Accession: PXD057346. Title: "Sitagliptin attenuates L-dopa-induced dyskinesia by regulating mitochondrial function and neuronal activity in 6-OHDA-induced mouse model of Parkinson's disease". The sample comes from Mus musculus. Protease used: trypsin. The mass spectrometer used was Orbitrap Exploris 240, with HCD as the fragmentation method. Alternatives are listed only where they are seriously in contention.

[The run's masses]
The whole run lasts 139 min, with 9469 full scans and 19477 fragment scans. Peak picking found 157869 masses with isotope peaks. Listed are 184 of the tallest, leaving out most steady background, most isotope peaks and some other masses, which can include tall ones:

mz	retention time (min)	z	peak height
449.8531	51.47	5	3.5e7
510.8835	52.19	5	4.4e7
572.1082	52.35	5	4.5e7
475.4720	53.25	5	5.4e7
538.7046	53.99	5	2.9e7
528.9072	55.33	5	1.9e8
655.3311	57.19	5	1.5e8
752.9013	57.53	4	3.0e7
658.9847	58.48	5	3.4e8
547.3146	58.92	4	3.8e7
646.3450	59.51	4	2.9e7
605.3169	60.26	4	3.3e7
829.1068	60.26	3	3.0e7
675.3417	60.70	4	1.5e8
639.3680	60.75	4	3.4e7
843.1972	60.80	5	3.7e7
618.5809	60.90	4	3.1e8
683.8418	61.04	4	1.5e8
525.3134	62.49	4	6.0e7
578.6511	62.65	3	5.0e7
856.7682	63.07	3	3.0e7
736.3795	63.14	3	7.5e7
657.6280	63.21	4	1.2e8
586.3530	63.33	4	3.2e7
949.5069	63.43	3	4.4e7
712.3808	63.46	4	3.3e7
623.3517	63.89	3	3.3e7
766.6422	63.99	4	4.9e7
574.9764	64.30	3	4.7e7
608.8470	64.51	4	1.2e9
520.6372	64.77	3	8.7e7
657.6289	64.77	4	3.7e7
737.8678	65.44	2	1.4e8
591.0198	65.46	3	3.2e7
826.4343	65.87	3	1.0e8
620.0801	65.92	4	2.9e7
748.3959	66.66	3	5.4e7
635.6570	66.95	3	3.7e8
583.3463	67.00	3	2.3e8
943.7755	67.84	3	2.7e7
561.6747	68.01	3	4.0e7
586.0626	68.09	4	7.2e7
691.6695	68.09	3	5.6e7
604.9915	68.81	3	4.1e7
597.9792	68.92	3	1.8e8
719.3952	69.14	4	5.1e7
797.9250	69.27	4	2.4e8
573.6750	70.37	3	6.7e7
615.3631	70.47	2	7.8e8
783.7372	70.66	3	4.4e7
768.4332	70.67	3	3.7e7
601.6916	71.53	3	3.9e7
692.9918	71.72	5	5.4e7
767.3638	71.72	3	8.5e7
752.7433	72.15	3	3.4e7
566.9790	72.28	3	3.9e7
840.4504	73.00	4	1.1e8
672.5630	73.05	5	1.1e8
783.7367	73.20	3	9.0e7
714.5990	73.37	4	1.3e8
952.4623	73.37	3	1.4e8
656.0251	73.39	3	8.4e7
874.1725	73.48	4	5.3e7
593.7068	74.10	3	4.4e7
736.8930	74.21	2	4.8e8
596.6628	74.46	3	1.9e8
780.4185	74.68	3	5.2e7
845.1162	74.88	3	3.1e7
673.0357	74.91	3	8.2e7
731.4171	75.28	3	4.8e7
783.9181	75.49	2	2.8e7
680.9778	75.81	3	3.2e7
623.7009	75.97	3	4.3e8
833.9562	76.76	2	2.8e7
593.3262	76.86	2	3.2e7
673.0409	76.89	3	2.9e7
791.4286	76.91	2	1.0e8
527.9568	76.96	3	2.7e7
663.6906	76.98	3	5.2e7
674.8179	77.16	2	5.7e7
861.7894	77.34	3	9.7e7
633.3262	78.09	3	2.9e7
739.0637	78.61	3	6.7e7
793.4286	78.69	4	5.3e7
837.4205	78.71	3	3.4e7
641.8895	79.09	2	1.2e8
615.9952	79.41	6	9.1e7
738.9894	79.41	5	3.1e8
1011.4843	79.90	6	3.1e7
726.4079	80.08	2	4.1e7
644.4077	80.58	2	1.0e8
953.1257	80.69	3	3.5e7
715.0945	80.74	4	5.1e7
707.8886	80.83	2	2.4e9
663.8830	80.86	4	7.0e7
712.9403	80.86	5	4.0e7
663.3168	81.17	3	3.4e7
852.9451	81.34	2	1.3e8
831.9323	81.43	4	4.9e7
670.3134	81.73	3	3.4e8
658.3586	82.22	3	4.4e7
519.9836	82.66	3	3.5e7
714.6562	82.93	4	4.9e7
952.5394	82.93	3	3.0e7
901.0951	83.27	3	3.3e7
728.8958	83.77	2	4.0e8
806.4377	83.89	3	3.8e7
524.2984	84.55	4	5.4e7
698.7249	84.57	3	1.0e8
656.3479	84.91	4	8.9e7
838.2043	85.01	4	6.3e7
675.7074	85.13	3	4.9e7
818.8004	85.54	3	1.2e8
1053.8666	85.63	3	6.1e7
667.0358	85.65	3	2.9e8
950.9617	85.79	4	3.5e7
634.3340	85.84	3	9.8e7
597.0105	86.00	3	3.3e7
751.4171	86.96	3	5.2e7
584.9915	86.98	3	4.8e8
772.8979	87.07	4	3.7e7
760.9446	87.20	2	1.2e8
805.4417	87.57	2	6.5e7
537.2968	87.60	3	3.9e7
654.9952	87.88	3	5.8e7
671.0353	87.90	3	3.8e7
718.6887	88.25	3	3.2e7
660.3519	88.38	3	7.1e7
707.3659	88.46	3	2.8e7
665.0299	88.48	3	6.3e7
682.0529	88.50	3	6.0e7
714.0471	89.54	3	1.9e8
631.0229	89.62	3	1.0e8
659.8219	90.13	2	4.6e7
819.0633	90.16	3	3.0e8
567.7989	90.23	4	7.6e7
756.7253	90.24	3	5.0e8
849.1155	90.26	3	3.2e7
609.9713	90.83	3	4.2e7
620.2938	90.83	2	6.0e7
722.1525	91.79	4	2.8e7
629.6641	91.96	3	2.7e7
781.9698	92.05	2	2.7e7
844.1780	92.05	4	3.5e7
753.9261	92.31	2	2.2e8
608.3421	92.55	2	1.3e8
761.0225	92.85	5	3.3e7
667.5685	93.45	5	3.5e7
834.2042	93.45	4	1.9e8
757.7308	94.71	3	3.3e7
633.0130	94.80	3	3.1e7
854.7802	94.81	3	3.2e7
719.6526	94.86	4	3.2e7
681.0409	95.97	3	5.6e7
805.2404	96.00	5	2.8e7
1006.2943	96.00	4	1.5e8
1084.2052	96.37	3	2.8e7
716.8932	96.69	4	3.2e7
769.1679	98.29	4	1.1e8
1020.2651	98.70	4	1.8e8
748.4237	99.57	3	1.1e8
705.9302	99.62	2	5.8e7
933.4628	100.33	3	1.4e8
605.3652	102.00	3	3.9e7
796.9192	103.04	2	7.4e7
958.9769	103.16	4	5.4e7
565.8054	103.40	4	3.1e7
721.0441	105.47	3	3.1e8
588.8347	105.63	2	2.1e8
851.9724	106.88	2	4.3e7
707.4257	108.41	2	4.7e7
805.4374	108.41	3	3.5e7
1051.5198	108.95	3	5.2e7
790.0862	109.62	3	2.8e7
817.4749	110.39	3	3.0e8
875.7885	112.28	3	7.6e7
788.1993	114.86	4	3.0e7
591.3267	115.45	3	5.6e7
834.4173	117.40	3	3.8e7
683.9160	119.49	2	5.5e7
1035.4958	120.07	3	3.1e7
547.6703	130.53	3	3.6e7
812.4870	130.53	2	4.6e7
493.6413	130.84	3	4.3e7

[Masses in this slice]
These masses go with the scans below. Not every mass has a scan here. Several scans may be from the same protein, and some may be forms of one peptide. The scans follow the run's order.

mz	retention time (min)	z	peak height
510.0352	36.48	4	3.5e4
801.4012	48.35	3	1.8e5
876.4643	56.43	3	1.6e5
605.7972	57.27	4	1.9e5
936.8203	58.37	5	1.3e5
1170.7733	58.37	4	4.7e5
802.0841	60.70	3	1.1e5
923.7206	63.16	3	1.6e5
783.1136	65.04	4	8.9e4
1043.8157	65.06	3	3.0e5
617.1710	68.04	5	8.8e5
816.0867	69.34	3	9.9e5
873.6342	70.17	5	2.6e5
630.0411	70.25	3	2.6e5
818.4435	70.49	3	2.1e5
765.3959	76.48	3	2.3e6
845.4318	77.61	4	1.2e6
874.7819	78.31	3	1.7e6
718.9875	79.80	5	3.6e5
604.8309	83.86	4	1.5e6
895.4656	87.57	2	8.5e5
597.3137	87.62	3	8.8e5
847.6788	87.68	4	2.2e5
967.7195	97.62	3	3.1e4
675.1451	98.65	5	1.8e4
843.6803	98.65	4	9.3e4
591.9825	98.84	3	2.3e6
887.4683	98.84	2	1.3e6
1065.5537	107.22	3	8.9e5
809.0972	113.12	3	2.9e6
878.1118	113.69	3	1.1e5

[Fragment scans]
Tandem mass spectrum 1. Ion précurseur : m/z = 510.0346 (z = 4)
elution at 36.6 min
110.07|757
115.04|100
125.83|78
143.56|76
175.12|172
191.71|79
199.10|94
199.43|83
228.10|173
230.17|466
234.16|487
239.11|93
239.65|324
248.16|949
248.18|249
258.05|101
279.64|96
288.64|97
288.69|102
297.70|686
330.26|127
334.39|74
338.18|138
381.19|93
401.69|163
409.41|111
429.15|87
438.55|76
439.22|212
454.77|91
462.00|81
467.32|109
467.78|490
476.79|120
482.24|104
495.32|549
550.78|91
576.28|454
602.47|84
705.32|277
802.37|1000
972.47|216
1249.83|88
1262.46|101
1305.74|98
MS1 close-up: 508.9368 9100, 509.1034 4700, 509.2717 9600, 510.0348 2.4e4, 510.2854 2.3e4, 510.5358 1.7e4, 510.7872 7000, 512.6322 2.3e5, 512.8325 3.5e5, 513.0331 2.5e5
Possible sequences:
1. [TMT6plex]-KHVLSGTLGIPEHTYR, 80%
2. K[TMT6plex]HVLSGTLGIPEHTYR, 15%
The site of the modification is ambiguous.
Protein: Thy-1 membrane glycoprotein (Thy1, P01831)
Ions assigned for the first candidate:
- imm H, 110.07
- y1, 175.12
- tag ion, 230.17
- int HT, 239.11
- b2-NH3 2+, 239.65
- b2 2+, 248.16
- y4-H2O 2+, 279.64
- y4 2+, 288.64
- b3-H2O 2+, 288.69
- b3 2+, 297.70
- a1, 330.26
- y2, 338.18
- y6 2+, 401.69
- y3, 439.22
- a2, 467.32
- b7-H2O 2+, 467.78
- b7 2+, 476.79
- b2, 495.32
- y4, 576.28
- y5, 705.32
- y6, 802.37
- y8, 972.47

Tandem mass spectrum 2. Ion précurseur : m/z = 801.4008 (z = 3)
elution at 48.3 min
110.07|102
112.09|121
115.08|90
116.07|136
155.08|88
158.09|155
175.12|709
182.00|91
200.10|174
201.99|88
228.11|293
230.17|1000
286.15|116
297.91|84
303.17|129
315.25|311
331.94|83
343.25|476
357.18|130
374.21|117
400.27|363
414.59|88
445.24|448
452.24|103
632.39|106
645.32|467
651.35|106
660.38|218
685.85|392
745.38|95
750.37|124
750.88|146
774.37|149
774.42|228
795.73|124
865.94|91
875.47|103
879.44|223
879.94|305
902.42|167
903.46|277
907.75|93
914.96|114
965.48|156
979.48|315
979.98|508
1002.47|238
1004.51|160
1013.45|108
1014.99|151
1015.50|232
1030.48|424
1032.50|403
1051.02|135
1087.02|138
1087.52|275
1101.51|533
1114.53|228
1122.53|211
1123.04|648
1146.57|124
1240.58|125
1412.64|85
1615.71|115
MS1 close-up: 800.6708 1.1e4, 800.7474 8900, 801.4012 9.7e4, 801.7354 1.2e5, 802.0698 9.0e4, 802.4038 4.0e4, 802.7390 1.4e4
Possible sequences:
1. [TMT6plex]-LGPYNEELRAQQEAEAAQR, 99%
Protein: Tubulin-folding cofactor B (Tbcb, Q9D1E6)
Ions assigned:
- imm R-NH3, 112.09
- int GP, 155.08
- y1-NH3, 158.09
- y1, 175.12
- int AQ, 200.10
- tag ion, 230.17
- y2-NH3, 286.15
- y2, 303.17
- a1, 315.25
- b1, 343.25
- y3-NH3, 357.18
- y3, 374.21
- b2, 400.27
- y4, 445.24
- a4, 632.39
- y6, 645.32
- b9 2+, 651.35
- b4, 660.38
- y12 2+, 685.85
- y13 2+, 750.37
- b11 2+, 750.88
- y7, 774.37
- b5, 774.42
- precursor-NH3 3+, 795.73
- a6, 875.47
- b13 2+, 879.44
- b13 2+ isotope, 879.94
- y8, 902.42
- b6, 903.46
- b14 2+, 914.96
- b15 2+, 979.48
- b15 2+ isotope, 979.98
- a7, 1004.51
- y9-NH3, 1013.45
- b16 2+, 1014.99
- b16 2+ isotope, 1015.50
- y9, 1030.48
- b7, 1032.50
- y10, 1101.51
- y11-NH3, 1240.58

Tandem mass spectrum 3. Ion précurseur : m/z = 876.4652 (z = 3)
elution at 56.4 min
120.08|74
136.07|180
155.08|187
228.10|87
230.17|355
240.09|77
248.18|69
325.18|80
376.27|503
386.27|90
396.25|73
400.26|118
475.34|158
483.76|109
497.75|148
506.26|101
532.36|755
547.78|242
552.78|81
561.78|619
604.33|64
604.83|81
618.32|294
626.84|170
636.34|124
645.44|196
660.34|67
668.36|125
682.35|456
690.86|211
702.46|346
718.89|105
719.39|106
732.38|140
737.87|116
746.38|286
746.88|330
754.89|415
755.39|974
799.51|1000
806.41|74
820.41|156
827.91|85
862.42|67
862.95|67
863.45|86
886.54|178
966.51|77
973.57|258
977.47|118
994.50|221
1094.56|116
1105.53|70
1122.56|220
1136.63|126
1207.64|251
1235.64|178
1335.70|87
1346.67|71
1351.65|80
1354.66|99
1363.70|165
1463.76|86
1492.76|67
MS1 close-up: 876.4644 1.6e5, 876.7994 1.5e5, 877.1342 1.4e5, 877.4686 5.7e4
Possible sequences:
1. [TMT6plex]-RGTGYTEQLQQYSSPGLGVK[TMT6plex], 99%
Protein: Ephrin type-B receptor 6 (Ephb6, O08644)
Ions assigned:
- imm Y, 136.07
- int PG, 155.08
- tag ion, 230.17
- int PGLG, 325.18
- y1, 376.27
- b1, 386.27
- y6 2+, 400.26
- y2, 475.34
- b7 2+, 497.75
- y3, 532.36
- b8-H2O 2+, 552.78
- b8 2+, 561.78
- b9 2+, 618.32
- y4, 645.44
- b10 2+, 682.35
- y5, 702.46
- b11-NH3 2+, 737.87
- b11 2+, 746.38
- b11 2+ isotope, 746.88
- y6, 799.51
- b12 2+, 827.91
- b13-H2O 2+, 862.42
- y7, 886.54
- a7, 966.51
- y8, 973.57
- b7-NH3, 977.47
- b7, 994.50
- a8, 1094.56
- b8-NH3, 1105.53
- b8, 1122.56
- y9, 1136.63
- a9, 1207.64
- b9, 1235.64
- a10, 1335.70
- b10-NH3, 1346.67
- b10, 1363.70

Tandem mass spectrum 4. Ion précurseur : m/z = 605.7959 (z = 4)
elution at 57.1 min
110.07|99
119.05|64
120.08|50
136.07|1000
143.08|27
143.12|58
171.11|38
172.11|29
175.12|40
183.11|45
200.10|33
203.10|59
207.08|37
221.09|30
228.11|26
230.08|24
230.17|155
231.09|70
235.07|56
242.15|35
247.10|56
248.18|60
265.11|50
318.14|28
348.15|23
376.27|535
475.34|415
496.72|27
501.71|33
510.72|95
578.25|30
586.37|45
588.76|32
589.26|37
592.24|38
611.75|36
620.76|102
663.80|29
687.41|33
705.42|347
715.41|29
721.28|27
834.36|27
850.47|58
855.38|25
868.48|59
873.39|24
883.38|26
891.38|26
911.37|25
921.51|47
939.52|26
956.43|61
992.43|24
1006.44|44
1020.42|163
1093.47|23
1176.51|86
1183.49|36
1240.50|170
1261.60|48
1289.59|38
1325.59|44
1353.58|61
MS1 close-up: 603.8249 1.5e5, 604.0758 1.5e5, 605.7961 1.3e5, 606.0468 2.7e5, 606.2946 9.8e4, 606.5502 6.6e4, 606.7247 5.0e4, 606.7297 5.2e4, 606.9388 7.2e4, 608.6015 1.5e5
Possible sequences:
1. M[Oxidation]SGSGRELGEYGLQAYTEVK[TMT6plex], 99%
Protein: Aldehyde dehydrogenase, mitochondrial (Aldh2, P47738)
Ions assigned:
- imm Y, 136.07
- int LG-CO, 143.12
- int LG, 171.11
- int QA-CO, 172.11
- int QA, 200.10
- int TE-CO, 203.10
- a2, 207.08
- int YG, 221.09
- tag ion, 230.17
- int TE, 231.09
- b2, 235.07
- int LQ, 242.15
- int YT-H2O, 247.10
- int YT, 265.11
- y1, 376.27
- y2, 475.34
- b10-H2O 2+, 501.71
- b10 2+, 510.72
- y3-H2O, 586.37
- b6, 592.24
- b12-H2O 2+, 611.75
- b12 2+, 620.76
- y4-H2O, 687.41
- y4, 705.42
- b7, 721.28
- b8, 834.36
- y5-H2O, 850.47
- y5, 868.48
- b9, 891.38
- y6-H2O, 921.51
- y6, 939.52
- b10-CH4SO, 956.43
- a10, 992.43
- b10, 1020.42
- b12-CH4SO, 1176.51
- b11, 1183.49
- b12, 1240.50
- b13-CH4SO, 1289.59
- a13, 1325.59
- b13, 1353.58

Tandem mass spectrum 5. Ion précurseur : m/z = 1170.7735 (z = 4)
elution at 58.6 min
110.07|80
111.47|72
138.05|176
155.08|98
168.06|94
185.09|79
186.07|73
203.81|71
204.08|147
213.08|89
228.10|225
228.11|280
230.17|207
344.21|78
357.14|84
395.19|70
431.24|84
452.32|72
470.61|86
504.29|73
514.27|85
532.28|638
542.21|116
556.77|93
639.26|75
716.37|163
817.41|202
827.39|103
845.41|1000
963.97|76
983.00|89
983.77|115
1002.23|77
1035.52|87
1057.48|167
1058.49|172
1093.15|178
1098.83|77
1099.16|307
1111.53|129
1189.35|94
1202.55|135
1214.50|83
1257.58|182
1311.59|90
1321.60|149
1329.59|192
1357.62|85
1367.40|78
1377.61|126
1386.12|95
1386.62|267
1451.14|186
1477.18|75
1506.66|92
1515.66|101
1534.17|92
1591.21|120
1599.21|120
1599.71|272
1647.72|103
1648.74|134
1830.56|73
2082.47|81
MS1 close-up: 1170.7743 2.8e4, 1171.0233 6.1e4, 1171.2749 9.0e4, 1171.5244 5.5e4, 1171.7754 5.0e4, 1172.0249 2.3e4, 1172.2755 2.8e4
Possible sequences:
1. [TMT6plex]-NSTPSEPDSGQGPPAEEEEGEEEAAK[TMT6plex]EEAEAQGVRDHESL, 90%
Protein: Hepatoma-derived growth factor (Hdgf, P51859)
Ions assigned:
- imm H, 110.07
- int GP, 155.08
- int PS, 185.09
- int PD, 213.08
- tag ion, 230.17
- b1, 344.21
- int PDSG, 357.14
- int PPAE, 395.19
- b2, 431.24
- a3, 504.29
- b3-H2O, 514.27
- b3, 532.28
- int PDSGQG, 542.21
- b5, 716.37
- a6, 817.41
- b6-H2O, 827.39
- b6, 845.41
- y15 2+, 963.97
- b8, 1057.48
- b8 isotope, 1058.49
- y28 3+, 1098.83
- y10, 1111.53
- b11-H2O, 1311.59
- y22 2+, 1321.60
- b11, 1329.59
- y23-NH3 2+, 1377.61
- y23 2+, 1386.12
- b12, 1386.62
- y25-NH3 2+, 1506.66
- y27 2+, 1599.21
- y27 2+ isotope, 1599.71
- y28 2+, 1647.72

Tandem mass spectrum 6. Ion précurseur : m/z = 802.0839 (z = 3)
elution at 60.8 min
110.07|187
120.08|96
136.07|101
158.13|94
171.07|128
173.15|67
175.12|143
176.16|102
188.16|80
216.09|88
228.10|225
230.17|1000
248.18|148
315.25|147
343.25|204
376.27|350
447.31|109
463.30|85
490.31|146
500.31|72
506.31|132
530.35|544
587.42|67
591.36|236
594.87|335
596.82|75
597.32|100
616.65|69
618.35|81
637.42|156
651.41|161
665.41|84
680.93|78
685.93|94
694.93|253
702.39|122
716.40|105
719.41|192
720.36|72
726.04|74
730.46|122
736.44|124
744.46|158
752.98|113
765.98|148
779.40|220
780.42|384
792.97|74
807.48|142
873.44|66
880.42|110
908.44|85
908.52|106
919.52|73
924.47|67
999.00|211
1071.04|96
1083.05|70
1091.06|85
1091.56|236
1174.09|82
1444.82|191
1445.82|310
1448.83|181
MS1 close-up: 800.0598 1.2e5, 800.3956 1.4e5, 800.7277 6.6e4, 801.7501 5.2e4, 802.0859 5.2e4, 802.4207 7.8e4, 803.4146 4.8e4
Possible sequences:
1. [TMT6plex]-IYASDEGRVQM[Oxidation]TAAAFAK[TMT6plex] selected as M+1, 95%
Protein: Inositol hexakisphosphate and diphosphoinositol-pentakisphosphate kinase 1 (Ppip5k1, A2ARP1) (or a close relative)
Ions assigned:
- imm F, 120.08
- imm Y, 136.07
- tag ion, 230.17
- a1, 315.25
- b1, 343.25
- y1, 376.27
- y2, 447.31
- b2, 506.31
- y4, 665.41
- y5-NH3, 719.41
- y5, 736.44
- b5, 779.40
- precursor-CH4SO 3+, 780.42
- y6, 807.48
- b6, 908.44
- y7, 908.52

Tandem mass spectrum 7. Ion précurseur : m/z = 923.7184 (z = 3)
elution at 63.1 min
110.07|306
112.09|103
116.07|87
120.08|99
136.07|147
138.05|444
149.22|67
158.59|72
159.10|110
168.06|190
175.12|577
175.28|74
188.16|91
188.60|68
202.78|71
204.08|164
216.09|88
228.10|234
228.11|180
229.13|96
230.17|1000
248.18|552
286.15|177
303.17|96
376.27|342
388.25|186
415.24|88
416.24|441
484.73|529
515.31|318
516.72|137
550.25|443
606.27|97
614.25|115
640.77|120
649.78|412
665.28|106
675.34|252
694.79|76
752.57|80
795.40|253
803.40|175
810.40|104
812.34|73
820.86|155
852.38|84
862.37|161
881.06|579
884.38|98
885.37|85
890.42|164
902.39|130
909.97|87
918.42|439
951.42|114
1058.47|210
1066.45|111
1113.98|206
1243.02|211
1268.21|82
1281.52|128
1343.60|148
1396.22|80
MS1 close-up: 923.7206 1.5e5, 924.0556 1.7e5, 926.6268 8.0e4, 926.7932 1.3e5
Possible sequences:
1. [TMT6plex]-WVC[Carbamidomethyl]QDM[Oxidation]GLGDSQDFRDYM[Oxidation]ER, 90%
Protein: Transmembrane protein 132B (Tmem132b, F7BAB2)
Ions assigned:
- imm R-NH3, 112.09
- imm F, 120.08
- imm Y, 136.07
- y1, 175.12
- tag ion, 230.17
- y2-H2O, 286.15
- a1, 388.25
- b1, 416.24
- y7-CH4SO 2+, 484.73
- b2, 515.31
- y7 2+, 516.72
- y4-CH4SO, 550.25
- y4, 614.25
- y5-CH4SO, 665.28
- b3, 675.34
- b4, 803.40
- y6, 885.37
- a5, 890.42
- precursor-CH4SO 3+, 902.39
- b5, 918.42
- b7-CH4SO, 1058.47
- b10-CH4SO, 1343.60

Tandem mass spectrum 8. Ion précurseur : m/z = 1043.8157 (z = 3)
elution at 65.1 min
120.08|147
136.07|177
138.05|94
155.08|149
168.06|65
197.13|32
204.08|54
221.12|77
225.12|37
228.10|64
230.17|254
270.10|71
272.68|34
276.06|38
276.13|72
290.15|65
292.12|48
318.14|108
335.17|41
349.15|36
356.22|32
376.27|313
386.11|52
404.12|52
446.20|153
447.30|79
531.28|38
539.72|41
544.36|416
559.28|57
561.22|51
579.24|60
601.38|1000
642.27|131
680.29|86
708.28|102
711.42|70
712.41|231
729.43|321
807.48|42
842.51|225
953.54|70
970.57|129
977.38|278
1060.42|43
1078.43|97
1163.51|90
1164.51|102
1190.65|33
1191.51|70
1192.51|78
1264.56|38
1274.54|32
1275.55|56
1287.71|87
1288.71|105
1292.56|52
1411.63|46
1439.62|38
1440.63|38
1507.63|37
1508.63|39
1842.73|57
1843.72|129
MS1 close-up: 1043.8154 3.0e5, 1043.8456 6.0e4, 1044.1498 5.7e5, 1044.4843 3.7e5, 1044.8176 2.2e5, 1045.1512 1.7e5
Possible sequences:
1. YGDSREPGDTITFQC[Carbamidomethyl]DPGYQLQGPAK[TMT6plex], 99%
Protein: CUB and sushi domain-containing protein 1 (Csmd1, Q923L3)
Ions assigned:
- imm F, 120.08
- imm Y, 136.07
- int PG, 155.08
- tag ion, 230.17
- int PGD, 270.10
- y3 2+, 272.68
- int C[Carbamidomethyl]D, 276.06
- int FQ, 276.13
- int YQ, 292.12
- int PGY, 318.14
- int GYQ, 349.15
- y1, 376.27
- int QC[Carbamidomethyl]D, 404.12
- int PGYQ, 446.20
- y2, 447.30
- b10 2+, 539.72
- y3, 544.36
- int PGYQL, 559.28
- b5, 579.24
- y4, 601.38
- a6, 680.29
- b6, 708.28
- y5-NH3, 712.41
- y5, 729.43
- y6, 842.51
- y7-NH3, 953.54
- y7, 970.57
- b9, 977.38
- b10-H2O, 1060.42
- b10, 1078.43
- a11, 1163.51
- a11 isotope, 1164.51
- y9, 1190.65
- b11, 1191.51
- b11 isotope, 1192.51
- a12, 1264.56
- b12-H2O, 1274.54
- y10, 1287.71
- y10 isotope, 1288.71
- b12, 1292.56
- a13, 1411.63
- b13, 1439.62
- b13 isotope, 1440.63
- b16, 1842.73

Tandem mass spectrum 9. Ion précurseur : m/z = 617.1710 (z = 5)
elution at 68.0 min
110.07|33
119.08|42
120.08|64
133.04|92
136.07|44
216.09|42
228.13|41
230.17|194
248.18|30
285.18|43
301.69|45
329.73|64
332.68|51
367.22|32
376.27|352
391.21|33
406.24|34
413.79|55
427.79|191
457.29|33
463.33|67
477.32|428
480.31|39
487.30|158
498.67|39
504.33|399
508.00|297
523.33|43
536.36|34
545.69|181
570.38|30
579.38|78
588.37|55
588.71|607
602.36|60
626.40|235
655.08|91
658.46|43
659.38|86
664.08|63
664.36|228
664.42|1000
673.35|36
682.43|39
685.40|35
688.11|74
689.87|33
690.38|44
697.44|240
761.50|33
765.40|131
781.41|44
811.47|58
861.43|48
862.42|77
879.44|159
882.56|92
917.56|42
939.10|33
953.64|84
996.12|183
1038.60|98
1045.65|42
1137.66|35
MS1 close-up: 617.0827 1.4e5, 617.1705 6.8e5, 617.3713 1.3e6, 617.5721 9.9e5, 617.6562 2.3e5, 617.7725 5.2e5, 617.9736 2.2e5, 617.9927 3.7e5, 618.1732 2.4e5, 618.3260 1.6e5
Possible sequences:
1. [TMT6plex]-AK[TMT6plex]PVVPNK[TMT6plex]IEINVLNTC[Carbamidomethyl]QK[TMT6plex], 99%
Protein: MAP7 domain-containing protein 2 (Map7d2, A2AG50)
Ions assigned:
- imm C(cam), 133.04
- int NT, 216.09
- int IN, 228.13
- tag ion, 230.17
- b2 2+, 329.73
- y3 2+, 332.68
- y1, 376.27
- b4 2+, 427.79
- b5 2+, 477.32
- y2-NH3, 487.30
- y2, 504.33
- b8 3+, 508.00
- b9 3+, 545.69
- b10 3+, 588.71
- b11 3+, 626.40
- b2, 658.46
- y3, 664.36
- b12 3+, 664.42
- int PNK[TMT6plex]I, 682.43
- b13 3+, 697.44
- b8 2+, 761.50
- y4, 765.40
- int PNK[TMT6plex]IE, 811.47
- y5-H2O, 861.43
- y5-NH3, 862.42
- y5, 879.44
- b10 2+, 882.56
- b11 2+, 939.10
- b5, 953.64
- b12 2+, 996.12
- b13 2+, 1045.65

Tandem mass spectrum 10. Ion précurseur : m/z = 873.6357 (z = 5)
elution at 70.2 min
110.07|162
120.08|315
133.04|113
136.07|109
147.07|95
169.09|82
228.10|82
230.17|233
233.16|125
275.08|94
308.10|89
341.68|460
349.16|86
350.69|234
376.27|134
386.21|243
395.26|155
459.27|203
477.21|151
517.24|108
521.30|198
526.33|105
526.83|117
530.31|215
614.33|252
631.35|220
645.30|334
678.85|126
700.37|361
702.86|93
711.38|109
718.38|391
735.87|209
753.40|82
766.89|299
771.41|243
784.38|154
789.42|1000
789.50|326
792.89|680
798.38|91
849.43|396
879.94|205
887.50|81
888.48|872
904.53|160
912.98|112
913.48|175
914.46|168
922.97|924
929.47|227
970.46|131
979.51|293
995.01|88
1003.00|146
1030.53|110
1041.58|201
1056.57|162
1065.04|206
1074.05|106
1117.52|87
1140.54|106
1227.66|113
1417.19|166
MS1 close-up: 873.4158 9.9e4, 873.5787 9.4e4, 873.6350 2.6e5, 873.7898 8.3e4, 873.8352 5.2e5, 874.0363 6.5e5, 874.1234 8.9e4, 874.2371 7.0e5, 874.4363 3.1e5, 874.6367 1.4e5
Possible sequences:
1. [TMT6plex]-SAAATSAVPAPNHQPEVFC[Carbamidomethyl]NQIFINNEWHDAVSRK[TMT6plex], 99%
Protein: Aldehyde dehydrogenase, mitochondrial (Aldh2, P47738)
Ions assigned:
- imm H, 110.07
- imm F, 120.08
- imm C(cam), 133.04
- int PA, 169.09
- tag ion, 230.17
- int C[Carbamidomethyl]N, 275.08
- int FC[Carbamidomethyl], 308.10
- int PNH, 349.16
- y1, 376.27
- y5 2+, 395.26
- b3, 459.27
- int PNHQ, 477.21
- int PAPNH, 517.24
- y7 2+, 521.30
- b4, 530.31
- y8 2+, 614.33
- b5, 631.35
- int PAPNHQ, 645.30
- y9 2+, 678.85
- b6-H2O, 700.37
- b13 2+, 702.86
- b6, 718.38
- y10 2+, 735.87
- b14 2+, 766.89
- b7-H2O, 771.41
- y11-NH3 2+, 784.38
- b7, 789.42
- y5, 789.50
- y11 2+, 792.89
- y12 2+, 849.43
- b16 2+, 879.94
- y6-NH3, 887.50
- b8, 888.48
- y6, 904.53
- y13-NH3 2+, 914.46
- y13 2+, 922.97
- b17 2+, 929.47
- y14 2+, 979.51
- b18 2+, 1003.00
- y7, 1041.58
- b10, 1056.57
- y8, 1227.66

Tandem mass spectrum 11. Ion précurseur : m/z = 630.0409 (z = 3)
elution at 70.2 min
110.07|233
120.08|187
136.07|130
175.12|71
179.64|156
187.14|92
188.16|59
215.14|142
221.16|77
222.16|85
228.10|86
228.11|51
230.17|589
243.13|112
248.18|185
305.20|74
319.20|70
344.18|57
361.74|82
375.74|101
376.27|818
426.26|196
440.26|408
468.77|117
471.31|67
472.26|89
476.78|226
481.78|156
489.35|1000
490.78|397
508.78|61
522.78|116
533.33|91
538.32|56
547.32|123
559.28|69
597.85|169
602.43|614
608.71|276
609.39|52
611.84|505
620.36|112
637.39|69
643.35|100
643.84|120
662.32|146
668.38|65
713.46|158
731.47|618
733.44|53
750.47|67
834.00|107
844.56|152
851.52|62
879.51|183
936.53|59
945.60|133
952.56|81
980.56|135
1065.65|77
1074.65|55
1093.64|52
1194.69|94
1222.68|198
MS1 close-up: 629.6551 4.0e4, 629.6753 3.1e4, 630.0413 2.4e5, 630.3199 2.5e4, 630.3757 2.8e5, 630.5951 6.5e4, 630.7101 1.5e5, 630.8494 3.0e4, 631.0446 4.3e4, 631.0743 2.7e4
Possible sequences:
1. [TMT6plex]-RM[Oxidation]PALETLEILK[TMT6plex], 99%
Protein: Pyruvate dehydrogenase phosphatase regulatory subunit, mitochondrial (Pdpr, Q7TSQ8)
Ions assigned:
- tag ion, 230.17
- int LET, 344.18
- y1, 376.27
- b6 2+, 472.26
- y2, 489.35
- b7 2+, 522.78
- y3, 602.43
- precursor-CH4SO 3+, 608.71
- b4-CH4SO, 637.39
- b9 2+, 643.84
- y4-H2O, 713.46
- y4, 731.47
- b5-CH4SO, 750.47
- y5, 844.56
- b6-CH4SO, 879.51
- y6, 945.60
- b7-CH4SO, 980.56
- y7, 1074.65
- b8-CH4SO, 1093.64
- b9-CH4SO, 1222.68

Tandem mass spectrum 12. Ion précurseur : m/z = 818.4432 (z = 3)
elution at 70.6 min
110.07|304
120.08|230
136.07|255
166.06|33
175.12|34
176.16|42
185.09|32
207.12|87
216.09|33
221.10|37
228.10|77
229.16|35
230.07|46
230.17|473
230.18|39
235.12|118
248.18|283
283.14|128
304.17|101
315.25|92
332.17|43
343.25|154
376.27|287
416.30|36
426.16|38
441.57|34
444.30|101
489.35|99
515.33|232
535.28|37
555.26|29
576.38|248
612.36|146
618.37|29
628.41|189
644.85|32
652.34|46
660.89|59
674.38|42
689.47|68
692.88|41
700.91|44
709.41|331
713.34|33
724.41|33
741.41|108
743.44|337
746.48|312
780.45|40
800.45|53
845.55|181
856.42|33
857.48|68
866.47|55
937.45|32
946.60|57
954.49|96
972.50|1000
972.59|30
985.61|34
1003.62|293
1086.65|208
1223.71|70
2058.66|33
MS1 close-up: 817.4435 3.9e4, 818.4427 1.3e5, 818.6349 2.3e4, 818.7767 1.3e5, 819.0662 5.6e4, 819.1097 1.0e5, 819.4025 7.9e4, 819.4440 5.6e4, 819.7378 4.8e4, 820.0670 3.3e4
Possible sequences:
1. [TMT6plex]-ITALDGGDPPHM[Oxidation]GTVGLSIK[TMT6plex], 99%
Protein: Protocadherin-19 (Pcdh19, Q80TF3)
Ions assigned:
- imm H, 110.07
- int PH-CO, 207.12
- int DGG, 230.07
- tag ion, 230.17
- int PH, 235.12
- a1, 315.25
- int PPH, 332.17
- b1, 343.25
- y1, 376.27
- a2, 416.30
- b2, 444.30
- y2, 489.35
- b3, 515.33
- y3, 576.38
- b4, 628.41
- b11 2+, 652.34
- y11-CH4SO 2+, 660.89
- y4, 689.47
- y11 2+, 692.88
- y12-CH4SO 2+, 709.41
- y12 2+, 741.41
- b5, 743.44
- y5, 746.48
- y6, 845.55
- b7, 857.48
- y7, 946.60
- b8-H2O, 954.49
- b8, 972.50
- y8-H2O, 985.61
- y8, 1003.62
- y9-CH4SO, 1086.65
- y10-CH4SO, 1223.71

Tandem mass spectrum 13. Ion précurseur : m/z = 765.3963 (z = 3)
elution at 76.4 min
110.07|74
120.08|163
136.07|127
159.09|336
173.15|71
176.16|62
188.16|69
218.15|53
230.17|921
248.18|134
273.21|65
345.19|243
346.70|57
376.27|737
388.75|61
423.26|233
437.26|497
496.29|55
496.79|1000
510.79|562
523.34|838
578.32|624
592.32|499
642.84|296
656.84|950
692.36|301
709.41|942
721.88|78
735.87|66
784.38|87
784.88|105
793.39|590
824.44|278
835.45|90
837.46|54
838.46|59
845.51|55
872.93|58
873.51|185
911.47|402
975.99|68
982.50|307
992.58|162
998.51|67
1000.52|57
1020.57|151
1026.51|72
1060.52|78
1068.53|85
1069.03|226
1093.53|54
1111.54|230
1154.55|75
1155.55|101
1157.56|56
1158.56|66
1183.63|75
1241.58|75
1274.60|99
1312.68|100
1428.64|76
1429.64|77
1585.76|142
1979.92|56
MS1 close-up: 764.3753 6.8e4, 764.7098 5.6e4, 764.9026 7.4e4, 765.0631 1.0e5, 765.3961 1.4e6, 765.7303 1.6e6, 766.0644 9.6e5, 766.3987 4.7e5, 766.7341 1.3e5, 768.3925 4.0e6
Possible sequences:
1. [TMT6plex]-DK[TMT6plex]GNFYEASDWFK[TMT6plex], 99%
Protein: RNA polymerase-associated protein CTR9 homolog (Ctr9, Q62018)
Ions assigned:
- imm F, 120.08
- imm Y, 136.07
- imm W, 159.09
- tag ion, 230.17
- b1, 345.19
- y3-NH3 2+, 346.70
- y1, 376.27
- b4 2+, 437.26
- b5 2+, 510.79
- y2, 523.34
- b6 2+, 592.32
- b7 2+, 656.84
- b8 2+, 692.36
- y3, 709.41
- b9 2+, 735.87
- b10-H2O 2+, 784.38
- b10-NH3 2+, 784.88
- b10 2+, 793.39
- y4, 824.44
- a4, 845.51
- b4, 873.51
- y5, 911.47
- y6, 982.50
- a5, 992.58
- b5, 1020.57
- y7-H2O, 1093.53
- y7, 1111.54
- b6, 1183.63
- y8, 1274.60
- b7, 1312.68
- b10, 1585.76

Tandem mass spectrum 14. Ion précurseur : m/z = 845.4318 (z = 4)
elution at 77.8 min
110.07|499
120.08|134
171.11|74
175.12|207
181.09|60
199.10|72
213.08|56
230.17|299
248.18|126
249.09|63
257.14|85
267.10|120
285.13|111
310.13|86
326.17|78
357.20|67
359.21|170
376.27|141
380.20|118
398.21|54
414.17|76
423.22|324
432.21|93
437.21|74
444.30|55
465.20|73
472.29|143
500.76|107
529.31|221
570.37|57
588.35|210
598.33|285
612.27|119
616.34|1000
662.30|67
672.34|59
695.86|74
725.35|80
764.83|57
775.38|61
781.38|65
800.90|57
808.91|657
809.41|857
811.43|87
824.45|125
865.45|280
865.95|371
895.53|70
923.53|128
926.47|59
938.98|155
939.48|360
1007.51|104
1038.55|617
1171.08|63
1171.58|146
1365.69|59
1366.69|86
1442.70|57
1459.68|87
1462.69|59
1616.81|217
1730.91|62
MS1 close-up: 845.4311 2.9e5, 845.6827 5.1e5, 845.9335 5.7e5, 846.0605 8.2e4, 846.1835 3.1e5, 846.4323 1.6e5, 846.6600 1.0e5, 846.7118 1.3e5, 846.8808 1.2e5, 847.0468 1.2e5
Possible sequences:
1. [TMT6plex]-EIGSPPLDPTEHFLPEEEK[TMT6plex]LTEQER, 99%
Protein: KIF-binding protein (Kifbp, Q6ZPU9)
Ions assigned:
- imm H, 110.07
- imm F, 120.08
- int IG, 171.11
- y1, 175.12
- int PT-H2O, 181.09
- int PT, 199.10
- int DP, 213.08
- tag ion, 230.17
- int EH-H2O, 249.09
- int HF-CO, 257.14
- int EH, 267.10
- int HF, 285.13
- int PLD, 326.17
- b1, 359.21
- int HFL, 398.21
- int EHF, 414.17
- int PPLD, 423.22
- y3, 432.21
- a2, 444.30
- int PTEH, 465.20
- b2, 472.29
- b3, 529.31
- a4, 588.35
- b4-H2O, 598.33
- int PTEHF, 612.27
- b4, 616.34
- y5, 662.30
- y9 2+, 695.86
- int PTEHFL, 725.35
- y6, 775.38
- y11 2+, 808.91
- y11 2+ isotope, 809.41
- y12 2+, 865.45
- y12 2+ isotope, 865.95
- a7, 895.53
- b7, 923.53
- y13 2+, 938.98
- y14 2+, 1007.51
- b8, 1038.55
- y17 2+, 1171.08
- y17 2+ isotope, 1171.58
- b11, 1365.69
- b11 isotope, 1366.69
- y11, 1616.81

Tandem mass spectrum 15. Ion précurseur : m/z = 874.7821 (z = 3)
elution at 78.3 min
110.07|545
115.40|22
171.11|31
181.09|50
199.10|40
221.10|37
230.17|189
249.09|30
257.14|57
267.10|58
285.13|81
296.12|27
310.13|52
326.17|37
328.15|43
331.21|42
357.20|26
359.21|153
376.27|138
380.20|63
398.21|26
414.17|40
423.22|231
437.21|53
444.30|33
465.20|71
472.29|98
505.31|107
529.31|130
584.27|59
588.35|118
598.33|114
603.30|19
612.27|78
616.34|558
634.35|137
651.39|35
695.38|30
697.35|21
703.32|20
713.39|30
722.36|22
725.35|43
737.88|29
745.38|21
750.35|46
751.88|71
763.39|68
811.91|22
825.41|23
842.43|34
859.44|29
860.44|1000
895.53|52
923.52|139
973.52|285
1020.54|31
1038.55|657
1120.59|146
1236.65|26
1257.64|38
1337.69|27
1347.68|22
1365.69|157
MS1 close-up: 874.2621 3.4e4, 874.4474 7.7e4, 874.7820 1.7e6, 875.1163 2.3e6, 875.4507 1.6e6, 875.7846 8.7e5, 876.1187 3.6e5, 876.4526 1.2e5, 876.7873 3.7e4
Against scan 14, this peptide measures about 756.37 Da lighter. Shared peaks include that scan's b1, b2, b3, b4, b7, b8 and b11. Moved by the same mass: scan 14's y11 to 860.44 (y5 here).
Possible sequences:
1. [TMT6plex]-EIGSPPLDPTEHFLPEEEK[TMT6plex], 99%
Protein: KIF-binding protein (Kifbp, Q6ZPU9)
Ions assigned:
- imm H, 110.07
- int IG, 171.11
- int PT-H2O, 181.09
- int PT, 199.10
- tag ion, 230.17
- int EH-H2O, 249.09
- int HF-CO, 257.14
- int EH, 267.10
- int HF, 285.13
- int PTE-H2O, 310.13
- int PLD, 326.17
- int PTE, 328.15
- a1, 331.21
- b1, 359.21
- y1, 376.27
- int HFL, 398.21
- int EHF, 414.17
- int PPLD, 423.22
- a2, 444.30
- int PTEH, 465.20
- b2, 472.29
- y2, 505.31
- b3, 529.31
- a4, 588.35
- b4-H2O, 598.33
- int PTEHF, 612.27
- b4, 616.34
- y3, 634.35
- b5-H2O, 695.38
- b5, 713.39
- int PTEHFL, 725.35
- y4-H2O, 745.38
- b12 2+, 751.88
- y4, 763.39
- b13 2+, 825.41
- y5-H2O, 842.43
- y5, 860.44
- a7, 895.53
- b7, 923.52
- y6, 973.52
- b8-H2O, 1020.54
- b8, 1038.55
- y7, 1120.59
- b10, 1236.65
- y8, 1257.64
- a11, 1337.69
- b11-H2O, 1347.68
- b11, 1365.69

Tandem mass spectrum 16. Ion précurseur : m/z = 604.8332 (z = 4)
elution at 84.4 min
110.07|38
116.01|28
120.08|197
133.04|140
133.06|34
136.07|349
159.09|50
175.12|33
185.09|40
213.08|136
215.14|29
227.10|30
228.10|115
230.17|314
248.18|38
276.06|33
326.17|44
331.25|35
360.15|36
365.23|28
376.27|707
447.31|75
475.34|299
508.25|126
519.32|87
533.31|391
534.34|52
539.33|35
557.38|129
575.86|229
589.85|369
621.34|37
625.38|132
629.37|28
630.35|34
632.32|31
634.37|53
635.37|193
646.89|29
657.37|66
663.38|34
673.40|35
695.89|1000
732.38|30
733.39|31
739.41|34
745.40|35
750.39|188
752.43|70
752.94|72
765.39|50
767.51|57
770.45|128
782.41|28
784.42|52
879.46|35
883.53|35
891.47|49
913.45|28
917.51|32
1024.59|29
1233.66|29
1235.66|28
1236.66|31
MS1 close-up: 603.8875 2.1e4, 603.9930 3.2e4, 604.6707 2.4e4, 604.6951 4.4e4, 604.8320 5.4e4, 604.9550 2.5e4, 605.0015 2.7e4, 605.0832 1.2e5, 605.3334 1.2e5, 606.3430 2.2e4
Possible sequences:
1. [TMT6plex]-YDISK[TMT6plex]IPDIYDC[Carbamidomethyl]VK[TMT6plex], 99%
Protein: Inositol hexakisphosphate and diphosphoinositol-pentakisphosphate kinase 1 (Ppip5k1, A2ARP1)
Ions assigned:
- imm C(cam), 133.04
- imm Y, 136.07
- int PD-CO, 185.09
- int PD, 213.08
- tag ion, 230.17
- int DC[Carbamidomethyl], 276.06
- int IPD, 326.17
- a1, 365.23
- y1, 376.27
- y2, 475.34
- b2, 508.25
- b5 2+, 533.31
- b6 2+, 589.85
- b3, 621.34
- b7-H2O 2+, 629.37
- y3, 635.37
- int DISK[TMT6plex], 673.40
- b8 2+, 695.89
- y4-H2O, 732.38
- y4, 750.39
- b9 2+, 752.43
- b9 2+ isotope, 752.94
- b11 2+, 891.47
- y5, 913.45

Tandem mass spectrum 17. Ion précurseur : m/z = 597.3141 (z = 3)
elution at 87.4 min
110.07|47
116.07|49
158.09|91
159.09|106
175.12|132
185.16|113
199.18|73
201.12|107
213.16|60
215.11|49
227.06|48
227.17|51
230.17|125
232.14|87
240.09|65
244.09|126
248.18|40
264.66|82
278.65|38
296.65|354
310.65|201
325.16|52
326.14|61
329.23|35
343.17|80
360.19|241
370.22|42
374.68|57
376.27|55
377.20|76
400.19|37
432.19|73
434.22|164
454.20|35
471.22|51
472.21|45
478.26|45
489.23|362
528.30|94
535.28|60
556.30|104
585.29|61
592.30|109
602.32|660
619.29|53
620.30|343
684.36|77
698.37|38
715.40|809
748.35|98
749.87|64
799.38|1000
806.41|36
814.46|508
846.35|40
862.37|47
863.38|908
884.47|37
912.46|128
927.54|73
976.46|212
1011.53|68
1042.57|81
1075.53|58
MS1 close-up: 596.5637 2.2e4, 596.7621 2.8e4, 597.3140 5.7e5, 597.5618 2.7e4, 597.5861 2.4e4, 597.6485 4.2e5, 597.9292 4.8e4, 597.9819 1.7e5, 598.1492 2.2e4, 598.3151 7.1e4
Possible sequences:
1. [TMT6plex]-M[Oxidation]GWQDIVLLEQGR, 99%
Protein: Pyruvate dehydrogenase phosphatase regulatory subunit, mitochondrial (Pdpr, Q7TSQ8)
Ions assigned:
- y1-NH3, 158.09
- imm W, 159.09
- y1, 175.12
- int IV-CO, 185.16
- int LL-CO, 199.18
- int IV, 213.16
- y2-NH3, 215.11
- int LL, 227.17
- tag ion, 230.17
- y2, 232.14
- int QD, 244.09
- y3-NH3, 343.17
- y3, 360.19
- b2-CH4SO, 370.22
- b1, 377.20
- b2, 434.22
- y4-H2O, 471.22
- y4-NH3, 472.21
- y4, 489.23
- b3-CH4SO, 556.30
- y5-NH3, 585.29
- a3, 592.30
- y5, 602.32
- b3, 620.30
- b4-CH4SO, 684.36
- y6-NH3, 698.37
- y6, 715.40
- b4, 748.35
- b5-CH4SO, 799.38
- y7, 814.46
- b5-NH3, 846.35
- b5, 863.38
- b6-CH4SO, 912.46
- y8, 927.54
- b6, 976.46
- b7-CH4SO, 1011.53
- y9, 1042.57
- b7, 1075.53

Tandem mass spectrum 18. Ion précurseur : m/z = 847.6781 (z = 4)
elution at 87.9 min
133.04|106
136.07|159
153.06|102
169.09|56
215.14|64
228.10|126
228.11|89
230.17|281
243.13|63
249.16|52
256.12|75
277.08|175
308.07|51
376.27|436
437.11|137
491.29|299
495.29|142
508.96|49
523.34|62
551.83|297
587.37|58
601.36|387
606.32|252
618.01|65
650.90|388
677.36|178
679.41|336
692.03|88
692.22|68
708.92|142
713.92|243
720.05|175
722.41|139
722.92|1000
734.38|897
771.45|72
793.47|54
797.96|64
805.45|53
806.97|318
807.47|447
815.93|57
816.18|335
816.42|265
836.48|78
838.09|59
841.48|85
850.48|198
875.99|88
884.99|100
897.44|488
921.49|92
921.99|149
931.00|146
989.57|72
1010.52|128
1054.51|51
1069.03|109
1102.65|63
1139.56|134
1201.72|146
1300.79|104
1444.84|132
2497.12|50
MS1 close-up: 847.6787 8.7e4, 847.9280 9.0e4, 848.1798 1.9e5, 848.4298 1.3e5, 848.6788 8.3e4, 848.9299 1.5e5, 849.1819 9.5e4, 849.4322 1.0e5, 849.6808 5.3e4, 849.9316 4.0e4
Possible sequences:
1. [TMT6plex]-C[Carbamidomethyl]K[TMT6plex]LELVVGSPASC[Carbamidomethyl]M[Oxidation]ELELYGADDK[TMT6plex], 99%
Protein: Tubulin-folding cofactor B (Tbcb, Q9D1E6)
Ions assigned:
- imm C(cam), 133.04
- imm Y, 136.07
- int PA, 169.09
- int LE-CO, 215.14
- tag ion, 230.17
- int LE, 243.13
- int SPA, 256.12
- int M[Oxidation]E, 277.08
- int C[Carbamidomethyl]M[Oxidation], 308.07
- y1, 376.27
- int C[Carbamidomethyl]M[Oxidation]E, 437.11
- y2, 491.29
- b4 2+, 495.29
- b5 2+, 551.83
- b6 2+, 601.36
- y3, 606.32
- b7 2+, 650.90
- y4, 677.36
- b8 2+, 679.41
- int PASC[Carbamidomethyl]M[Oxidation]E, 692.22
- b9-H2O 2+, 713.92
- b9 2+, 722.92
- y5, 734.38
- b10 2+, 771.45
- b11-H2O 2+, 797.96
- b11 2+, 806.97
- b11 2+ isotope, 807.47
- b12-H2O 2+, 841.48
- b12 2+, 850.48
- y6, 897.44
- b13-H2O 2+, 921.49
- b13-NH3 2+, 921.99
- b4, 989.57
- y7, 1010.52
- b5, 1102.65
- y8, 1139.56
- b6, 1201.72
- b7, 1300.79
- b9, 1444.84

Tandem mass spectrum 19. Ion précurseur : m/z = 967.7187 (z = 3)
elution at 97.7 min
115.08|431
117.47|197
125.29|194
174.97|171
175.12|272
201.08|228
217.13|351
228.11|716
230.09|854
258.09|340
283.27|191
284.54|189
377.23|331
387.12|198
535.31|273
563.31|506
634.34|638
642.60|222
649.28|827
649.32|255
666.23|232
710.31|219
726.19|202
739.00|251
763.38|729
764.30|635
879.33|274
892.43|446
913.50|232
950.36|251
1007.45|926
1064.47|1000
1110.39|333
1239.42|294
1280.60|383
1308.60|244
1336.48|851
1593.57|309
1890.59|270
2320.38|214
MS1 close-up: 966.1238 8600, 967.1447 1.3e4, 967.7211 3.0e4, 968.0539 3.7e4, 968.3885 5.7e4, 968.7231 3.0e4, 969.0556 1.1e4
Possible sequences:
1. [TMT6plex]-FWAEEDGPFPC[Carbamidomethyl]PEC[Carbamidomethyl]ADDC[Carbamidomethyl]WQR, 99%
Protein: E3 ubiquitin-protein ligase RNF187 (Rnf187, Q8BFX1)
Ions assigned:
- y1, 175.12
- int AE, 201.08
- int PC[Carbamidomethyl]-CO, 230.09
- int PC[Carbamidomethyl], 258.09
- b1, 377.23
- int C[Carbamidomethyl]PE, 387.12
- a2, 535.31
- b2, 563.31
- b3, 634.34
- y4, 649.28
- b4, 763.38
- y5, 764.30
- y6, 879.33
- b5, 892.43
- y7, 950.36
- b6, 1007.45
- b7, 1064.47
- y8, 1110.39
- y9, 1239.42
- a9, 1280.60
- b9, 1308.60
- y10, 1336.48
- y12, 1593.57

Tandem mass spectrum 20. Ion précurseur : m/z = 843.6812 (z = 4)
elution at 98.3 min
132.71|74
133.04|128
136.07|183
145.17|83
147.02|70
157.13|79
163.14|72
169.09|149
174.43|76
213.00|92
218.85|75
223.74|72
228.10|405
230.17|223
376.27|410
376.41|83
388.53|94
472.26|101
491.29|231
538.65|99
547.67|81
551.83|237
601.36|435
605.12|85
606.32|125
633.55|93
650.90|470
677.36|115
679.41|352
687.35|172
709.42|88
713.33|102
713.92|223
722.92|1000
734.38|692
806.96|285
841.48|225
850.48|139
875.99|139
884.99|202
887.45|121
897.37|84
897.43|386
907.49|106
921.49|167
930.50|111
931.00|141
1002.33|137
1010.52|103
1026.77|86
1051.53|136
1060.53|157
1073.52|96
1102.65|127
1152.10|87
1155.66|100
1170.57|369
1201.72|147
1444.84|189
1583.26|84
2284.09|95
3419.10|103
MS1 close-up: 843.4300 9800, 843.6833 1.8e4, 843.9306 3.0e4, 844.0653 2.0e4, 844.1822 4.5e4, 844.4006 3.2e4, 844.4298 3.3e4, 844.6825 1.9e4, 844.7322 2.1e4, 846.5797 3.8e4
Against scan 18, this peptide measures about 15.99 Da lighter. Recurring here: that scan's b12 2+, y1, y2, y3, y4, y5, y6 and y7.
Possible sequences:
1. [TMT6plex]-C[Carbamidomethyl]K[TMT6plex]LELVVGSPASC[Carbamidomethyl]MELELYGADDK[TMT6plex], 99%
Protein: Tubulin-folding cofactor B (Tbcb, Q9D1E6)
Ions assigned:
- imm C(cam), 133.04
- imm Y, 136.07
- int PA, 169.09
- tag ion, 230.17
- y1, 376.27
- y2, 491.29
- b5 2+, 551.83
- b6 2+, 601.36
- y3, 606.32
- b7 2+, 650.90
- y4, 677.36
- b8 2+, 679.41
- b9-H2O 2+, 713.92
- b9 2+, 722.92
- y5, 734.38
- b11 2+, 806.96
- b12-H2O 2+, 841.48
- b12 2+, 850.48
- y6, 897.43
- b13-H2O 2+, 921.49
- b13 2+, 930.50
- b13 2+ isotope, 931.00
- y7, 1010.52
- b15-H2O 2+, 1051.53
- b15 2+, 1060.53
- b5, 1102.65
- b6, 1201.72
- b9, 1444.84

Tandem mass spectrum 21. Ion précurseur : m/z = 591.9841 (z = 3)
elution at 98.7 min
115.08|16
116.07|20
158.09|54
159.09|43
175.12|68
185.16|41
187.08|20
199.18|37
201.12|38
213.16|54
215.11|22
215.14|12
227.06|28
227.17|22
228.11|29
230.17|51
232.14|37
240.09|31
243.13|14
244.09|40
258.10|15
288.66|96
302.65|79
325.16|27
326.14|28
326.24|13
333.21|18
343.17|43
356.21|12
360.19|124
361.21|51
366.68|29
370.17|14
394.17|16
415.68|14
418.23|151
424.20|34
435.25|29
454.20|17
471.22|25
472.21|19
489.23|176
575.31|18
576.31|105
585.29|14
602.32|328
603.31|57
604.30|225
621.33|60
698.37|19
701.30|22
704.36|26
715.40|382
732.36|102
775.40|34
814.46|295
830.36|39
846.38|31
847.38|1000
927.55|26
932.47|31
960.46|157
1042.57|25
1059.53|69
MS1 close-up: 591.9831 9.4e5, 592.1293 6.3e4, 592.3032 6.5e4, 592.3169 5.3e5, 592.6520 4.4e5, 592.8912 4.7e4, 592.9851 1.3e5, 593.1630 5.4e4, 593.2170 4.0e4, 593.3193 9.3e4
Against scan 17, this peptide measures about 15.99 Da lighter. The peaks in common include that scan's y2, y3, y4, y5, y6, y7, y8 and y9. Moved by the same mass: scan 17's b1 to 361.21, b2 to 418.23, b3 to 604.30, b4 to 732.36, b5 to 847.38.
Possible sequences:
1. [TMT6plex]-MGWQDIVLLEQGR, 99%
Protein: Pyruvate dehydrogenase phosphatase regulatory subunit, mitochondrial (Pdpr, Q7TSQ8)
Ions assigned:
- y1-NH3, 158.09
- imm W, 159.09
- y1, 175.12
- int IV-CO, 185.16
- int LL-CO, 199.18
- int IV, 213.16
- y2-NH3, 215.11
- int LE-CO, 215.14
- int LL, 227.17
- tag ion, 230.17
- y2, 232.14
- int EQ-H2O, 240.09
- int LE, 243.13
- int QD, 244.09
- int EQ, 258.10
- int IVL, 326.24
- a1, 333.21
- y3-NH3, 343.17
- int LLE, 356.21
- y3, 360.19
- b1, 361.21
- b2, 418.23
- y4-H2O, 471.22
- y4-NH3, 472.21
- y4, 489.23
- a3, 576.31
- y5-NH3, 585.29
- y5, 602.32
- b3, 604.30
- y6-NH3, 698.37
- a4, 704.36
- y6, 715.40
- b4, 732.36
- y7, 814.46
- b5-NH3, 830.36
- b5, 847.38
- y8, 927.55
- a6, 932.47
- b6, 960.46
- y9, 1042.57
- b7, 1059.53

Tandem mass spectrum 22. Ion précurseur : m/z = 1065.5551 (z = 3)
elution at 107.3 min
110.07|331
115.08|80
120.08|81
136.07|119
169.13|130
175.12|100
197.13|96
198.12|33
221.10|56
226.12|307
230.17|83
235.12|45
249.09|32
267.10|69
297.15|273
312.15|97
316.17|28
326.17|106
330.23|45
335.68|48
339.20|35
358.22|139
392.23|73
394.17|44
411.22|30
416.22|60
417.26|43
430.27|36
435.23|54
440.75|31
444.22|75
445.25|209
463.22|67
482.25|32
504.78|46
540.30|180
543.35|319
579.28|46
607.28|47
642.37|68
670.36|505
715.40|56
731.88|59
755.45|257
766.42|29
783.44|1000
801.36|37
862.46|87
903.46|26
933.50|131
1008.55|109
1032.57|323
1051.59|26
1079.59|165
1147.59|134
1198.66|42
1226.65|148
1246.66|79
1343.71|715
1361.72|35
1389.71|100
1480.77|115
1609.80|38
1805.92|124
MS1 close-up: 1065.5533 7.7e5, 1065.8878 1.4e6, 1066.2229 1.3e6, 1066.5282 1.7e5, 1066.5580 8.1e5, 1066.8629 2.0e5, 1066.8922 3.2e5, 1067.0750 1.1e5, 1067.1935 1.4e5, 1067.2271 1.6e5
Possible sequences:
1. [TMT6plex]-QSPQLPQAFYPVEHPVDVAFGDILAAR, 99%
Protein: Peptidyl-glycine alpha-amidating monooxygenase (Pam, P97467)
Ions assigned:
- imm H, 110.07
- imm F, 120.08
- imm Y, 136.07
- int PV-CO, 169.13
- y1, 175.12
- int PV, 197.13
- int PQ-CO, 198.12
- int PQ, 226.12
- tag ion, 230.17
- int HP, 235.12
- int EH-H2O, 249.09
- int EH, 267.10
- int PQA, 297.15
- int PVD, 312.15
- int PVE, 326.17
- a1, 330.23
- int PQL, 339.20
- b1, 358.22
- int PVDV, 411.22
- a2, 417.26
- y4, 430.27
- int PQAF, 444.22
- b2, 445.25
- int PVEH, 463.22
- int PVDVA, 482.25
- y5, 543.35
- int PQAFY, 607.28
- a4, 642.37
- b4, 670.36
- y7, 715.40
- y14-H2O 2+, 731.88
- a5, 755.45
- b5-NH3, 766.42
- b5, 783.44
- y8, 862.46
- y17 2+, 903.46
- y9, 933.50
- b7, 1008.55
- y10, 1032.57
- a8, 1051.59
- b8, 1079.59
- y11, 1147.59
- a9, 1198.66
- b9, 1226.65
- y12, 1246.66
- y13, 1343.71
- a10, 1361.72
- b10, 1389.71
- y14, 1480.77
- y15, 1609.80
- y17, 1805.92

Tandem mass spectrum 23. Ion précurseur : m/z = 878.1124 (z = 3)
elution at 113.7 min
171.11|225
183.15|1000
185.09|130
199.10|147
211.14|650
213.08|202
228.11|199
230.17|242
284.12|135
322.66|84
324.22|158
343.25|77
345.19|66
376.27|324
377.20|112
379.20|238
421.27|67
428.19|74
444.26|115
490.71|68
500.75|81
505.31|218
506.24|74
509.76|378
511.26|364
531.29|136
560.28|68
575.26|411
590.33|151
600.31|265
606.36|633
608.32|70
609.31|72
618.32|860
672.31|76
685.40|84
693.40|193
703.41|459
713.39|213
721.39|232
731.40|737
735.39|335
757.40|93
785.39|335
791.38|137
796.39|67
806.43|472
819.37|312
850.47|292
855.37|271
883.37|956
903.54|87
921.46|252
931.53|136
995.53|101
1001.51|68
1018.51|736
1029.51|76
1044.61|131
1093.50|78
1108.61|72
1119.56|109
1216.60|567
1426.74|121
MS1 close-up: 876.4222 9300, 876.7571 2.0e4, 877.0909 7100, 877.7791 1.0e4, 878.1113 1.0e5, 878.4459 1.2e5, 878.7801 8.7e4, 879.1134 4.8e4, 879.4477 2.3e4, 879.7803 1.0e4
Possible sequences: unidentified

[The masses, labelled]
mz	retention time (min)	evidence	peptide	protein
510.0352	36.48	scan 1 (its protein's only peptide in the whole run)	[TMT6plex]-KHVLSGTLGIPEHTYR (site uncertain)	Thy1 (rests on one peptide)
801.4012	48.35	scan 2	[TMT6plex]-LGPYNEELRAQQEAEAAQR	Tbcb
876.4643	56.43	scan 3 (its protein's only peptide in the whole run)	[TMT6plex]-RGTGYTEQLQQYSSPGLGVK[TMT6plex]	Ephb6 (rests on one peptide)
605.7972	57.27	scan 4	M[Oxidation]SGSGRELGEYGLQAYTEVK[TMT6plex]	Aldh2
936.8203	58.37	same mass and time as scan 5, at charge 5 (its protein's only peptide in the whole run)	[TMT6plex]-NSTPSEPDSGQGPPAEEEEGEEEAAK[TMT6plex]EEAEAQGVRDHESL	Hdgf (rests on one peptide)
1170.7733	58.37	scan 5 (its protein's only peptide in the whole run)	[TMT6plex]-NSTPSEPDSGQGPPAEEEEGEEEAAK[TMT6plex]EEAEAQGVRDHESL	Hdgf (rests on one peptide)
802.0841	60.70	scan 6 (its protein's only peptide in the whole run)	[TMT6plex]-IYASDEGRVQM[Oxidation]TAAAFAK[TMT6plex] selected as M+1	Ppip5k1 (or a close relative) (rests on one peptide)
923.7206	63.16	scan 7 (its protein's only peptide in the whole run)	[TMT6plex]-WVC[Carbamidomethyl]QDM[Oxidation]GLGDSQDFRDYM[Oxidation]ER	Tmem132b (rests on one peptide)
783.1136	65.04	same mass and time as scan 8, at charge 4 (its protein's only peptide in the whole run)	YGDSREPGDTITFQC[Carbamidomethyl]DPGYQLQGPAK[TMT6plex]	Csmd1 (rests on one peptide)
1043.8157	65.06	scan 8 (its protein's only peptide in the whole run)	YGDSREPGDTITFQC[Carbamidomethyl]DPGYQLQGPAK[TMT6plex]	Csmd1 (rests on one peptide)
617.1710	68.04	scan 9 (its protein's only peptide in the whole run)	[TMT6plex]-AK[TMT6plex]PVVPNK[TMT6plex]IEINVLNTC[Carbamidomethyl]QK[TMT6plex]	Map7d2 (rests on one peptide)
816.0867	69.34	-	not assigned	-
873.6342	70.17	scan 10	[TMT6plex]-SAAATSAVPAPNHQPEVFC[Carbamidomethyl]NQIFINNEWHDAVSRK[TMT6plex]	Aldh2
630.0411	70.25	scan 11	[TMT6plex]-RM[Oxidation]PALETLEILK[TMT6plex]	Pdpr
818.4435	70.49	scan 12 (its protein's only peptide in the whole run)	[TMT6plex]-ITALDGGDPPHM[Oxidation]GTVGLSIK[TMT6plex]	Pcdh19 (rests on one peptide)
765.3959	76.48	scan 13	[TMT6plex]-DK[TMT6plex]GNFYEASDWFK[TMT6plex]	Ctr9
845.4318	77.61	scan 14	[TMT6plex]-EIGSPPLDPTEHFLPEEEK[TMT6plex]LTEQER	Kifbp
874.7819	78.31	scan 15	[TMT6plex]-EIGSPPLDPTEHFLPEEEK[TMT6plex]	Kifbp
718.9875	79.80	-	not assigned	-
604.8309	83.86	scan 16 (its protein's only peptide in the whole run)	[TMT6plex]-YDISK[TMT6plex]IPDIYDC[Carbamidomethyl]VK[TMT6plex]	Ppip5k1 (rests on one peptide)
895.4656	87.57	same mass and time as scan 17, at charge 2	[TMT6plex]-M[Oxidation]GWQDIVLLEQGR	Pdpr
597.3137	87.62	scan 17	[TMT6plex]-M[Oxidation]GWQDIVLLEQGR	Pdpr
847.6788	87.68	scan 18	[TMT6plex]-C[Carbamidomethyl]K[TMT6plex]LELVVGSPASC[Carbamidomethyl]M[Oxidation]ELELYGADDK[TMT6plex]	Tbcb
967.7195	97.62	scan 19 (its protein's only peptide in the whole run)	[TMT6plex]-FWAEEDGPFPC[Carbamidomethyl]PEC[Carbamidomethyl]ADDC[Carbamidomethyl]WQR	Rnf187 (rests on one peptide)
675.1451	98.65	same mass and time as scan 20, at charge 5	[TMT6plex]-C[Carbamidomethyl]K[TMT6plex]LELVVGSPASC[Carbamidomethyl]MELELYGADDK[TMT6plex]	Tbcb
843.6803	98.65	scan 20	[TMT6plex]-C[Carbamidomethyl]K[TMT6plex]LELVVGSPASC[Carbamidomethyl]MELELYGADDK[TMT6plex]	Tbcb
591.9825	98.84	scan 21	[TMT6plex]-MGWQDIVLLEQGR	Pdpr
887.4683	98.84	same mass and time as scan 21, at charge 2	[TMT6plex]-MGWQDIVLLEQGR	Pdpr
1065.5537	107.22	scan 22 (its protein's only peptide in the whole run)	[TMT6plex]-QSPQLPQAFYPVEHPVDVAFGDILAAR	Pam (rests on one peptide)
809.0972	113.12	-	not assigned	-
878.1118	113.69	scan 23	not assigned	-

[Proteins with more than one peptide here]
- Scans 2, 18 and 20: 2 peptides of Tubulin-folding cofactor B (Tbcb, Q9D1E6). These scans cover residues 39-62 and 130-148 of its 244 residues.
- Scans 4 and 10: 2 peptides of Aldehyde dehydrogenase, mitochondrial (Aldh2, P47738). These scans cover residues 20-54 and 489-508 of its 519 residues.
- Scans 6 and 16: 2 peptides of Inositol hexakisphosphate and diphosphoinositol-pentakisphosphate kinase 1 (Ppip5k1, A2ARP1). These scans cover residues 574-591 and 730-743 of its 1436 residues. 1 of the peptides could also come from a close relative.
- Scans 11, 17 and 21: 2 peptides of Pyruvate dehydrogenase phosphatase regulatory subunit, mitochondrial (Pdpr, Q7TSQ8). These scans cover residues 63-75 and 341-352 of its 878 residues.
- Scans 14 and 15: 2 peptides of KIF-binding protein (Kifbp, Q6ZPU9). These scans cover residues 171-195 of its 617 residues.